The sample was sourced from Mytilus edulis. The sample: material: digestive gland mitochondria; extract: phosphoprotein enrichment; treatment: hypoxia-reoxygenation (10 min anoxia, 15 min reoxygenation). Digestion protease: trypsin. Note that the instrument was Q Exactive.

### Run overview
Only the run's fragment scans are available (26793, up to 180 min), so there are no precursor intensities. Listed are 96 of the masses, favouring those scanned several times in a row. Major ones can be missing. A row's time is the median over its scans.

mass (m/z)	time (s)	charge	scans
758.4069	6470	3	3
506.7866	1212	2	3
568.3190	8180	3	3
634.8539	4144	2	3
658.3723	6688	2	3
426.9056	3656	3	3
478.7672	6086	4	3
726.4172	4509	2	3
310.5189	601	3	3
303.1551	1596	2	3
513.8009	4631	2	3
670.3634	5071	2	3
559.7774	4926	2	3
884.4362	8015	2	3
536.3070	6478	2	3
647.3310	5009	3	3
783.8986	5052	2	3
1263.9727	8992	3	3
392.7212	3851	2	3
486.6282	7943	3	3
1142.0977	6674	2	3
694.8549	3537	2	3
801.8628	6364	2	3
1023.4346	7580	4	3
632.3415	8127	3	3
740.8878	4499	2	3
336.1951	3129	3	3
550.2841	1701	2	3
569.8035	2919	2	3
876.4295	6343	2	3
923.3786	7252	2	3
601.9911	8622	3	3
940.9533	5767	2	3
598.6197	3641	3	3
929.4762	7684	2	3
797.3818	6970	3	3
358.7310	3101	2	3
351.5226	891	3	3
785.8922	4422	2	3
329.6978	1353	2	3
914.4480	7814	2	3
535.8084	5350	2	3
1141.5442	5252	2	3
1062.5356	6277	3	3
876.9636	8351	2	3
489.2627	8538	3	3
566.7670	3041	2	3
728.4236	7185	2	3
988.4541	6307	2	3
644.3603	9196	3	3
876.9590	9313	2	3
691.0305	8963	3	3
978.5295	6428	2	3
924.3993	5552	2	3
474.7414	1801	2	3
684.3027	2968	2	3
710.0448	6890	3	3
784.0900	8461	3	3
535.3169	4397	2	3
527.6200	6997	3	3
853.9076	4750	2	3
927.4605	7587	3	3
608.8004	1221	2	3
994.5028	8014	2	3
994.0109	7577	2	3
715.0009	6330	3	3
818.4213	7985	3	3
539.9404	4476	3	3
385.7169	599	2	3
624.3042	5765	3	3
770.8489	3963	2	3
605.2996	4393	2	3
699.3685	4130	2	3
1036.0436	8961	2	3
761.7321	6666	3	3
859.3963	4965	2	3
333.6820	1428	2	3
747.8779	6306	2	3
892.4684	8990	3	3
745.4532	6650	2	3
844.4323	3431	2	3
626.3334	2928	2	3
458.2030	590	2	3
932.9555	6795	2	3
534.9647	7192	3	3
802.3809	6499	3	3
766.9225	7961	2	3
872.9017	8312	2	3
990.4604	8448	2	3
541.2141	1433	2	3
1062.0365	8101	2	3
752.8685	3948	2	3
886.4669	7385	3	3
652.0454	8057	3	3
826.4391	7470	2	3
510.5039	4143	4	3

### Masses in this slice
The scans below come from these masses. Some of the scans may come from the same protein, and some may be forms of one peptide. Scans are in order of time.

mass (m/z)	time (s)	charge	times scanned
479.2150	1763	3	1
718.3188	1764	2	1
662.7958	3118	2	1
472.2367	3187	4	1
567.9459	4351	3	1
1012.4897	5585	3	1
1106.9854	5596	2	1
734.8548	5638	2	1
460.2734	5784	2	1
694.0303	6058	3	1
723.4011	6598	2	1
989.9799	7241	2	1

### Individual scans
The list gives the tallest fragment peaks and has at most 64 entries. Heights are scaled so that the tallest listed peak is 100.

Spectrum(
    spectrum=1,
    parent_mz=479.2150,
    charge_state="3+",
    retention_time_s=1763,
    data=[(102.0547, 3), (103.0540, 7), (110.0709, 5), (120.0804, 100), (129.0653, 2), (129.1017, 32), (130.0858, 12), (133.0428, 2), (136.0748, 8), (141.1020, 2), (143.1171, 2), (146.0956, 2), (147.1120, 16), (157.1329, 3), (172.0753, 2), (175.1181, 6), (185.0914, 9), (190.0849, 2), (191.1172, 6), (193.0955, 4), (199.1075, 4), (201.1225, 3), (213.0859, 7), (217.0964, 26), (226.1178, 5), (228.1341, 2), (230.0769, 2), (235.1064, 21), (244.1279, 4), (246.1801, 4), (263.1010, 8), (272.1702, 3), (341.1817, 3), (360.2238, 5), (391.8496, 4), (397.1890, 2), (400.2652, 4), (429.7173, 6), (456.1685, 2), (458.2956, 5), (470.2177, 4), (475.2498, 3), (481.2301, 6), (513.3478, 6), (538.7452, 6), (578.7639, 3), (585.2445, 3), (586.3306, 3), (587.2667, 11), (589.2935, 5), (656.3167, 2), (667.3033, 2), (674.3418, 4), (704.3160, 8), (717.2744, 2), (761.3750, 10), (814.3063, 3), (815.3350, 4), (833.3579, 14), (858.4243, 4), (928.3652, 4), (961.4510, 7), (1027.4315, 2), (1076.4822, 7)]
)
Putative peptide: FDPDKEDNDNVK - 0.99
From: PLXNA (MEDL_46096, A0A8S3TIR9)
Identified fragments:
120.0804	immonium F
129.1017	y1-H2O
235.1064	a2
147.1120	y1
833.3579	y7
130.0858	y1-NH3
587.2667	y10++
185.0914	internal-DP-CO
704.3160	y6
263.1010	b2
213.0859	internal-DP
1076.4822	y9
961.4510	y8
481.2301	y8++
538.7452	y9++
360.2238	y3
589.2935	y5
391.8496	y10+++
244.1279	internal-DK
246.1801	y2
585.2445	internal-PDKED
475.2498	y4
341.1817	internal-PDK
102.0547	immonium E
578.7639	y10-NH3++
230.0769	internal-DN

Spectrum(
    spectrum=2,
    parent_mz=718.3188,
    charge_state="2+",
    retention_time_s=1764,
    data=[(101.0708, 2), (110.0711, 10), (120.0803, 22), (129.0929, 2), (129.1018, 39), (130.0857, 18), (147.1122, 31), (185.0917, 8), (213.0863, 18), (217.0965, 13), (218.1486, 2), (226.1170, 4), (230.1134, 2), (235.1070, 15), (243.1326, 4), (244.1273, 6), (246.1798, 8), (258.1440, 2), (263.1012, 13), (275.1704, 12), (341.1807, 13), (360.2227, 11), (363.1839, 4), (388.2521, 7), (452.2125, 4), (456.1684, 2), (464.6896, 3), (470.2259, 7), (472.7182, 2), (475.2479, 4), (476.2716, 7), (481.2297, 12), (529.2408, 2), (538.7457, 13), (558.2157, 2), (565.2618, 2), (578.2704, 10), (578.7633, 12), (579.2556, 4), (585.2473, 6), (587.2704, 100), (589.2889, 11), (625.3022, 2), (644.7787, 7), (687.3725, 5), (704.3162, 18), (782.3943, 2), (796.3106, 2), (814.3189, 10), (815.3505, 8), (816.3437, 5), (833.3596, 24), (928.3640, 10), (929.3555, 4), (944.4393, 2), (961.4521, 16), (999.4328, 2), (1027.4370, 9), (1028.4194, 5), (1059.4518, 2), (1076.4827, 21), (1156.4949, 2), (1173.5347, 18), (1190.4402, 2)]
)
Same neutral mass as scan 1, at another charge and at about the same time. Recurring here: that scan's y5, y6, y7, y8, y8++, y9, y9++ and y10++.
Putative peptide: FDPDKEDNDNVK - 0.99
From: PLXNA (MEDL_46096, A0A8S3TIR9)
Identified fragments:
587.2704	y10++
129.1018	y1-H2O
147.1122	y1
833.3596	y7
120.0803	immonium F
1076.4827	y9
704.3162	y6
213.0863	internal-DP
130.0857	y1-NH3
1173.5347	y10
961.4521	y8
235.1070	a2
538.7457	y9++
263.1012	b2
341.1807	internal-PDK
481.2297	y8++
589.2889	y5
360.2227	y3
578.2704	y10-H2O++
185.0917	internal-DP-CO
815.3505	y7-H2O
246.1798	y2
644.7787	y11++
244.1273	internal-DK
585.2473	internal-PDKED
475.2479	y4
1156.4949	y10-NH3
472.7182	y8-NH3++
258.1440	internal-KE
1059.4518	y9-NH3

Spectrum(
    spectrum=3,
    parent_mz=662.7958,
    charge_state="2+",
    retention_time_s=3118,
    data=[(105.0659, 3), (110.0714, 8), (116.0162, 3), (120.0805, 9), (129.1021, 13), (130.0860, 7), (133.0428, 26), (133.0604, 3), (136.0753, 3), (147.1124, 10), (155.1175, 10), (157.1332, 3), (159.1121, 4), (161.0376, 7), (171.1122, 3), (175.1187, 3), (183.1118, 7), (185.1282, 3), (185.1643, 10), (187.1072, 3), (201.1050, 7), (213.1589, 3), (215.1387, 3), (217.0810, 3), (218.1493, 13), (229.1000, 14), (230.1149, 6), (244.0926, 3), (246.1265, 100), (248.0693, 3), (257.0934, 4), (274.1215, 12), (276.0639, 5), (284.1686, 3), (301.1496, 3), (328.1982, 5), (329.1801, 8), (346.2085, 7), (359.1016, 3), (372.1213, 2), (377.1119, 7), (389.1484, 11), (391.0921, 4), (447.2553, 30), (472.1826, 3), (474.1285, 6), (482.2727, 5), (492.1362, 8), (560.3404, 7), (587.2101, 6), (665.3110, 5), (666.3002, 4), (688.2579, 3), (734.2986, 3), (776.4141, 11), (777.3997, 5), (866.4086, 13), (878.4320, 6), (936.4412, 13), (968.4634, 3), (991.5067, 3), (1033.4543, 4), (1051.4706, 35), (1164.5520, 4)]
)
Putative peptide: C(+57.02)LDC(+57.02)DTITQAK - 0.99
From: PLXNA (MEDL_46096, A0A8S3TIR9)
Identified fragments:
246.1265	a2
1051.4706	y9
447.2553	y4
133.0428	a1
936.4412	y8
218.1493	y2
129.1021	y1-H2O
274.1215	b2
776.4141	y7
389.1484	b3
147.1124	y1
492.1362	internal-DC(+57.02)DT
329.1801	y3-NH3
130.0860	y1-NH3
560.3404	y5
346.2085	y3
377.1119	internal-C(+57.02)DT
230.1149	internal-TQ
276.0639	internal-DC(+57.02)
328.1982	y3-H2O
1033.4543	y9-H2O
1164.5520	y10
391.0921	internal-DC(+57.02)D
217.0810	internal-DT
359.1016	internal-C(+57.02)DT-H2O
215.1387	internal-TI
248.0693	internal-DC(+57.02)-CO
301.1496	internal-TQA

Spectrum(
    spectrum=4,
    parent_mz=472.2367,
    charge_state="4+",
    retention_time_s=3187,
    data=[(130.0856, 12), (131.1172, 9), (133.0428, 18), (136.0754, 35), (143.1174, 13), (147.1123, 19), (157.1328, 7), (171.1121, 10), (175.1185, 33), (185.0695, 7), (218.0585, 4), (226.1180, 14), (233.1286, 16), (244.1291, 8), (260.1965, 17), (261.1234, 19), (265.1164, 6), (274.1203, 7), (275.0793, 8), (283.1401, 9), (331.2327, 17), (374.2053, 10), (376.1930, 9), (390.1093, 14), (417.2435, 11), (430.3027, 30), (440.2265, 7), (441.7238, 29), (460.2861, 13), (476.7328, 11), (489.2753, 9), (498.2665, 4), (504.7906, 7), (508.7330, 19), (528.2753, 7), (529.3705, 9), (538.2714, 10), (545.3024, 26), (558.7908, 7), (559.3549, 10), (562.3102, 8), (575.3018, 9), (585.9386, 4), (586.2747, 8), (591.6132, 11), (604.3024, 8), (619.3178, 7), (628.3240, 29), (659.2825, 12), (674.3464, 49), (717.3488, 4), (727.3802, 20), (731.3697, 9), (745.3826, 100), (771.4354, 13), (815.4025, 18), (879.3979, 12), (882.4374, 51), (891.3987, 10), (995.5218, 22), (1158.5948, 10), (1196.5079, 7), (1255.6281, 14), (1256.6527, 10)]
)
Putative peptide: IC(+57.02)GGDKPYLHAEQLER - 0.99
From: ATL (MEDL_2902, A0A8S3PUR0)
Identified fragments:
745.3826	y6
882.4374	y7
674.3464	y5
136.0754	immonium Y
175.1185	y1
441.7238	y7++
628.3240	y10++
545.3024	y4
995.5218	y8
727.3802	y6-H2O
261.1234	internal-PY
133.0428	immonium C(cam)
233.1286	internal-PY-CO
390.1093	internal-C(+57.02)GGD
1255.6281	y10
417.2435	y3
591.6132	y15+++
374.2053	internal-PYL
891.3987	b8
1158.5948	y9
538.2714	y14+++
275.0793	internal-C(+57.02)GG
244.1291	internal-DK
619.3178	y10-H2O++
274.1203	b2
528.2753	y4-NH3
218.0585	internal-C(+57.02)G
498.2665	y8++

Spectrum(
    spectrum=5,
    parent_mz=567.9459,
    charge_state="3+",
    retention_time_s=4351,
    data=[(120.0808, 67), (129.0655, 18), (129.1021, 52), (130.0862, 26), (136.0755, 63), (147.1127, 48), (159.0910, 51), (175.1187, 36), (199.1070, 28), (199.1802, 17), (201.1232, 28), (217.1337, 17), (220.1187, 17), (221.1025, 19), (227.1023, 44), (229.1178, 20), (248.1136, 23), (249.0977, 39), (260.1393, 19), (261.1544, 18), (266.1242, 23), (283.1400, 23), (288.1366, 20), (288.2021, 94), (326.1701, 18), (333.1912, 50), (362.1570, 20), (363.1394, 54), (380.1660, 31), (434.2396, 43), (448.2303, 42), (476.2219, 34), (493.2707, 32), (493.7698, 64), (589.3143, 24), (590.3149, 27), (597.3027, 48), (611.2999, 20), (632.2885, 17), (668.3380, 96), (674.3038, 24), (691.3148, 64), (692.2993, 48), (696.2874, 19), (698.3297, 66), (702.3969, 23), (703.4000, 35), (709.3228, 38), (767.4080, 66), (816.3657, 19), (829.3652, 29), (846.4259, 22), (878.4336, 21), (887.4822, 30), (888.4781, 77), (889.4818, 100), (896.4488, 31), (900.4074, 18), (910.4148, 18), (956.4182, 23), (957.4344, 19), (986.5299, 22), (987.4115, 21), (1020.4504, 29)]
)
Putative peptide: QHNITDPEVAYTWK - 0.99
From: PLXNA (MEDL_46096, A0A8S3TIR9)
Identified fragments:
668.3380	y5
767.4080	y6
691.3148	b6-H2O
136.0755	immonium Y
363.1394	b3-NH3
129.1021	y1-H2O
159.0910	immonium W
333.1912	y2
147.1127	y1
692.2993	b6-NH3
597.3027	y4
227.1023	internal-PE
434.2396	y3
249.0977	b2-NH3
709.3228	b6
476.2219	b4-NH3
896.4488	y7
380.1660	b3
199.1070	internal-PE-CO
201.1232	internal-EV-CO
130.0862	y1-NH3
248.1136	b2-H2O
266.1242	b2
878.4336	y7-H2O
362.1570	b3-H2O
229.1178	internal-EV
326.1701	internal-PEV

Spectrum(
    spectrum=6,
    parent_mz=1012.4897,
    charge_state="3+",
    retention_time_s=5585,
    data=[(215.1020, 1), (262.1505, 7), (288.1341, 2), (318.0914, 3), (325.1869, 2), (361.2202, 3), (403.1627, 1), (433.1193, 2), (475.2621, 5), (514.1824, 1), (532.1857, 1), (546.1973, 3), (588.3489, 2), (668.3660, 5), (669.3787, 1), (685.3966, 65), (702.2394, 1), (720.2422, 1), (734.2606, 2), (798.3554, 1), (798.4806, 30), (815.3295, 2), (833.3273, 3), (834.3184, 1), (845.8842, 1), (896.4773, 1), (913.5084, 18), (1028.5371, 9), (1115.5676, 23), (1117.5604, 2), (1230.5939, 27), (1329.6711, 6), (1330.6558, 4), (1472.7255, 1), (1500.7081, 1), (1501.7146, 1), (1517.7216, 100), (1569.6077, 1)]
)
Putative peptide: unassigned

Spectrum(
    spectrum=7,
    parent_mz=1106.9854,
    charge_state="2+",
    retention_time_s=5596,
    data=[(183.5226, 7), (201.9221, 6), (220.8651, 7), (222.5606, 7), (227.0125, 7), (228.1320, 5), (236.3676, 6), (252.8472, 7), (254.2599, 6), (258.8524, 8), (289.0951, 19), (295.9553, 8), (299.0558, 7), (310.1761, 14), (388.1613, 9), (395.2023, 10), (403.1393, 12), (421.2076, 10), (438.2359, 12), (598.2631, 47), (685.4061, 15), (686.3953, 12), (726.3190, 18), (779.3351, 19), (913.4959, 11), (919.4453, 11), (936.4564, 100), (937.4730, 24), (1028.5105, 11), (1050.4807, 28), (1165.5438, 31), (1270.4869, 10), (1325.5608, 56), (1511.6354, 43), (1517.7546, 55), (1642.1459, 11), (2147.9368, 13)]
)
Putative peptide: VSLNC(+57.02)QWC(+57.02)DNPLQC(+57.02)QYK - 0.99
From: a variant or close relative of PLXNA (MEDL_46096, A0A8S3TIR9)
Identified fragments:
936.4564	y7
1325.5608	y10
598.2631	y4
1511.6354	y11
1165.5438	y9
289.0951	internal-C(+57.02)Q
726.3190	y5
310.1761	y2
403.1393	internal-NC(+57.02)Q
438.2359	y3
919.4453	y7-NH3
421.2076	y3-NH3
388.1613	internal-LNC(+57.02)
228.1320	internal-LN

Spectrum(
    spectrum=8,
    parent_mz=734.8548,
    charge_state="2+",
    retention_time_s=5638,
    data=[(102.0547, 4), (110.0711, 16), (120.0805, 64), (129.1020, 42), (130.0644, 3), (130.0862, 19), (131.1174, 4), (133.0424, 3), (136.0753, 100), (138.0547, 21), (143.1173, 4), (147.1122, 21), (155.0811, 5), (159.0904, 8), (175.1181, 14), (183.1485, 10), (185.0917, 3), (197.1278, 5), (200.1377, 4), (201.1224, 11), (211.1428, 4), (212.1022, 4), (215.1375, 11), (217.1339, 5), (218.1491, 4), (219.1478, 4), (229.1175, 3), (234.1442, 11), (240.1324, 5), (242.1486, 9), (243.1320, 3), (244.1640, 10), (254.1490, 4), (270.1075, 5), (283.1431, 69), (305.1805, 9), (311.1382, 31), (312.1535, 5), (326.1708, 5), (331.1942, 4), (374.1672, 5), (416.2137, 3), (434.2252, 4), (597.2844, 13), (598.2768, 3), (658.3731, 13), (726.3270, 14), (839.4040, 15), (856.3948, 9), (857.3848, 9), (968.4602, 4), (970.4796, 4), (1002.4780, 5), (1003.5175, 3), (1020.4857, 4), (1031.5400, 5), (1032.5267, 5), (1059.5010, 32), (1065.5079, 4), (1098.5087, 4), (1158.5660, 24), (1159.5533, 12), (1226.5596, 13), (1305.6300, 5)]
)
Putative peptide: YFVGYLEYESAK - 0.99
From: PLXNA (MEDL_46096, A0A8S3TIR9)
Identified fragments:
136.0753	immonium Y
283.1431	a2
120.0805	immonium F
129.1020	y1-H2O
1059.5010	y9
311.1382	b2
1158.5660	y10
147.1122	y1
130.0862	y1-NH3
839.4040	y7
726.3270	y6
597.2844	y5
201.1224	y2-NH3
215.1375	internal-LE-CO
305.1805	y3
1305.6300	y11
1002.4780	y8
218.1491	y2
434.2252	y4
102.0547	immonium E
200.1377	y2-H2O
416.2137	y4-H2O
243.1320	internal-LE

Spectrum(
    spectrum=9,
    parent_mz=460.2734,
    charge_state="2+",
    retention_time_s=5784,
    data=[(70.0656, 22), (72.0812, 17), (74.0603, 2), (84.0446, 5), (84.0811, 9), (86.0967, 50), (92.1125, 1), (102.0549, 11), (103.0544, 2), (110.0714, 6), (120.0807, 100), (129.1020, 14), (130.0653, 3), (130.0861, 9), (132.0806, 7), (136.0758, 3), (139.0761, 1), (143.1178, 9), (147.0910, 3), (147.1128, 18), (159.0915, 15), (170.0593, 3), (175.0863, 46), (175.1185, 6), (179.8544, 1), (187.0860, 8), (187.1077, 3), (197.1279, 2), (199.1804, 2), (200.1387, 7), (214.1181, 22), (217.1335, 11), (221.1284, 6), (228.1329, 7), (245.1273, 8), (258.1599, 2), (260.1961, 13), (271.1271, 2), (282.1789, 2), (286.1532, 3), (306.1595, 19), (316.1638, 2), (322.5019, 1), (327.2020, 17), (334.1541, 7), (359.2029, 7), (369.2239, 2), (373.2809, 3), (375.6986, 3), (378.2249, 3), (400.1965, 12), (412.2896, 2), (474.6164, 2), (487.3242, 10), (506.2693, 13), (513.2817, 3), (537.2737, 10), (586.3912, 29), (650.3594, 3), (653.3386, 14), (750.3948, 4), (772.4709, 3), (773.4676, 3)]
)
Putative peptide: FWVNIIK - 0.99
From: PLXNA (MEDL_46096, A0A8S3TIR9)
Identified fragments:
120.0807	immonium F
86.0967	immonium L/I
586.3912	y5
214.1181	internal-VN
306.1595	a2
147.1128	y1
72.0812	immonium V
327.2020	internal-VNI
159.0915	immonium W
129.1020	y1-H2O
260.1961	y2
400.1965	internal-WVN
487.3242	y4
84.0811	immonium K-NH3
130.0861	y1-NH3
334.1541	b2
228.1329	internal-NI
200.1387	internal-NI-CO
286.1532	internal-WV
772.4709	y6
378.2249	y6-NH3++
513.2817	internal-WVNI
373.2809	y3
258.1599	internal-WV-CO

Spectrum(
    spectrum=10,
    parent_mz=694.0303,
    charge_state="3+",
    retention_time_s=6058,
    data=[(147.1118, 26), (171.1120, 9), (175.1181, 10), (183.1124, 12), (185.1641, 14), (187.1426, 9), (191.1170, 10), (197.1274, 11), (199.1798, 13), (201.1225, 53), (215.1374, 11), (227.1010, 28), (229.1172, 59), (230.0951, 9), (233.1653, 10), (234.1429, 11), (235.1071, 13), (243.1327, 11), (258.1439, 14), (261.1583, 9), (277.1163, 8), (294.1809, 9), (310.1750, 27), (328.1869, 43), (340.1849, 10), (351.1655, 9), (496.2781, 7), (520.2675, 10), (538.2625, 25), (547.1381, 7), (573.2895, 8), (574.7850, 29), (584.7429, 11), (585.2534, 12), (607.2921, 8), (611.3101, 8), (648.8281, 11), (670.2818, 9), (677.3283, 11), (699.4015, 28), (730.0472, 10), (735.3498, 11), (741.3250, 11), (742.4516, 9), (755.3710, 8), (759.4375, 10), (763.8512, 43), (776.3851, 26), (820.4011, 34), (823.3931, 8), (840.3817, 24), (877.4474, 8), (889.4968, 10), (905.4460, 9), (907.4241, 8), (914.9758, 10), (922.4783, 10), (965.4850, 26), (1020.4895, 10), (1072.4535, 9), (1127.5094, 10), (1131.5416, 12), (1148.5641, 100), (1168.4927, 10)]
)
Putative peptide: EVVIIGSSFPEIRN(+0.98)GNGYK - 0.90; else EVVIIGSSFPEIRNGN(+0.98)GYK - 0.10
These differ only in where the modification sits.
From: PLXNA (MEDL_46096, A0A8S3TIR9)
Identified fragments (best match):
1148.5641	y10
229.1172	b2
201.1225	a2
763.8512	y14++
328.1869	b3
820.4011	y15++
574.7850	y10++
227.1010	internal-PE
310.1750	y2
147.1118	y1
538.2625	y5
258.1439	internal-IGS
235.1071	internal-SF
1131.5416	y10-NH3
243.1327	internal-EI
215.1374	internal-EI-CO
735.3498	y13++
922.4783	y8
340.1849	internal-PEI
905.4460	y8-NH3
171.1120	internal-IG
611.3101	internal-PEIRN(+0.98)
877.4474	b17-NH3++

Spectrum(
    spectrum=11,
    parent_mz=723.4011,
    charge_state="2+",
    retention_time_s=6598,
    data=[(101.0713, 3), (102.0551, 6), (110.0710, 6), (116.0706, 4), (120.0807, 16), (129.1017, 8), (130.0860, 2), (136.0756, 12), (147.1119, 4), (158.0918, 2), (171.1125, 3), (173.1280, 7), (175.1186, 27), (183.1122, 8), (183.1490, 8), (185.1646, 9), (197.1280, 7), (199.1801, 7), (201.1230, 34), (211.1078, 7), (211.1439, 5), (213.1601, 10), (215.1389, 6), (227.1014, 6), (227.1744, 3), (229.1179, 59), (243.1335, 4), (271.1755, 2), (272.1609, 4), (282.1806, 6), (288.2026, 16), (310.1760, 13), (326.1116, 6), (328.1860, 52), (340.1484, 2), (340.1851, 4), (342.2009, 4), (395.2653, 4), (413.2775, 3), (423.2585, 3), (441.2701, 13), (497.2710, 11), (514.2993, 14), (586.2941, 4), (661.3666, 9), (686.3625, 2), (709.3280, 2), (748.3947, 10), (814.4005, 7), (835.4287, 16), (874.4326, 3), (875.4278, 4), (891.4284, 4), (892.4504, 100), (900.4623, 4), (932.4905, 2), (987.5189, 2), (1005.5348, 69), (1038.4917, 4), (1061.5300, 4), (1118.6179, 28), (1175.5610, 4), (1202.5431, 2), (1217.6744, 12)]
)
Compared with scan 10, the neutral mass is about 634.28 Da lighter. The peaks in common include scan 10's b2 and b3. Moved by the same mass: scan 10's y8 to 288.2026 (y2 here).
Putative peptide: EVVIIGSSFPEIR - 0.99
From: PLXNA (MEDL_46096, A0A8S3TIR9)
Identified fragments:
892.4504	y8
1005.5348	y9
229.1179	b2
328.1860	b3
201.1230	a2
1118.6179	y10
175.1186	y1
288.2026	y2
835.4287	y7
120.0807	immonium F
514.2993	y4
441.2701	b4
310.1760	b3-H2O
497.2710	y4-NH3
213.1601	internal-VI
748.3947	y6
661.3666	y5
185.1646	internal-VI-CO
211.1078	b2-H2O
199.1801	internal-II-CO
102.0551	a1
215.1389	internal-EI-CO
227.1014	internal-PE
875.4278	y8-NH3
340.1851	internal-PEI
243.1335	internal-EI
874.4326	y8-H2O
227.1744	internal-II
423.2585	b4-H2O
413.2775	a4
171.1125	internal-IG
271.1755	y2-NH3
987.5189	y9-H2O
158.0918	y1-NH3

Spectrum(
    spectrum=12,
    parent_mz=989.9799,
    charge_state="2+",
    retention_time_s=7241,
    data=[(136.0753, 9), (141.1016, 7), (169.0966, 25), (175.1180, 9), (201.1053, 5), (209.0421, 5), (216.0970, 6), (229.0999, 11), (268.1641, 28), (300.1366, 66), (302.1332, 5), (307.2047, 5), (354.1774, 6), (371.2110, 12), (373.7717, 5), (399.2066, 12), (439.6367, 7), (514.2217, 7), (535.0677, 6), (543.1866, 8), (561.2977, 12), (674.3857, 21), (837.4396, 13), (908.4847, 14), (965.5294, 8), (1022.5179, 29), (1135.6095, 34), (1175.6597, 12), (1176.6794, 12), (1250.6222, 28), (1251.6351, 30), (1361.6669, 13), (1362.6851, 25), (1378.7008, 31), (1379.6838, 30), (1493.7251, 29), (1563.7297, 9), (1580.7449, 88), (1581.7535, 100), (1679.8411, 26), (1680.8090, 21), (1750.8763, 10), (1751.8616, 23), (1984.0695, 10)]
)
Putative peptide: MPAVSDQDLNAYLAEVSR - 0.99
From: PLXNA (MEDL_46096, A0A8S3TIR9)
Identified fragments:
1581.7535	y14 isotope
1580.7449	y14
300.1366	b3
1135.6095	y10
1378.7008	y12
1251.6351	y11 isotope
1022.5179	y9
1493.7251	y13
268.1641	internal-PAV
1250.6222	y11
1679.8411	y15
169.0966	internal-PA
674.3857	y6
908.4847	y8
1361.6669	y12-NH3
837.4396	y7
561.2977	y5
371.2110	a4
399.2066	b4
229.0999	b2
1750.8763	y16
136.0753	immonium Y
1563.7297	y14-NH3
175.1180	y1
141.1016	internal-PA-CO
302.1332	internal-VSD
201.1053	a2

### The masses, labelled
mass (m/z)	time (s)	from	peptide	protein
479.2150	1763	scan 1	FDPDKEDNDNVK	PLXNA (A0A8S3TIR9)
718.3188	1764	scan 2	FDPDKEDNDNVK	PLXNA (A0A8S3TIR9)
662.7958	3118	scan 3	C(+57.02)LDC(+57.02)DTITQAK	PLXNA (A0A8S3TIR9)
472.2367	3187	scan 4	IC(+57.02)GGDKPYLHAEQLER	ATL (A0A8S3PUR0)
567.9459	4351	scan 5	QHNITDPEVAYTWK	PLXNA (A0A8S3TIR9)
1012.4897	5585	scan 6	unassigned	-
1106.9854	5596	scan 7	VSLNC(+57.02)QWC(+57.02)DNPLQC(+57.02)QYK	a variant or close relative of PLXNA (A0A8S3TIR9)
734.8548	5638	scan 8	YFVGYLEYESAK	PLXNA (A0A8S3TIR9)
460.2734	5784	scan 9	FWVNIIK	PLXNA (A0A8S3TIR9)
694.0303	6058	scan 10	EVVIIGSSFPEIRN(+0.98)GNGYK (site uncertain)	PLXNA (A0A8S3TIR9)
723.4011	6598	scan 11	EVVIIGSSFPEIR	PLXNA (A0A8S3TIR9)
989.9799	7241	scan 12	MPAVSDQDLNAYLAEVSR	PLXNA (A0A8S3TIR9)

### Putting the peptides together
- Scans 1, 2, 3, 5, 7, 8, 9, 10, 11 and 12: 9 peptides of PLXNA (MEDL_46096, A0A8S3TIR9) or of its close relatives.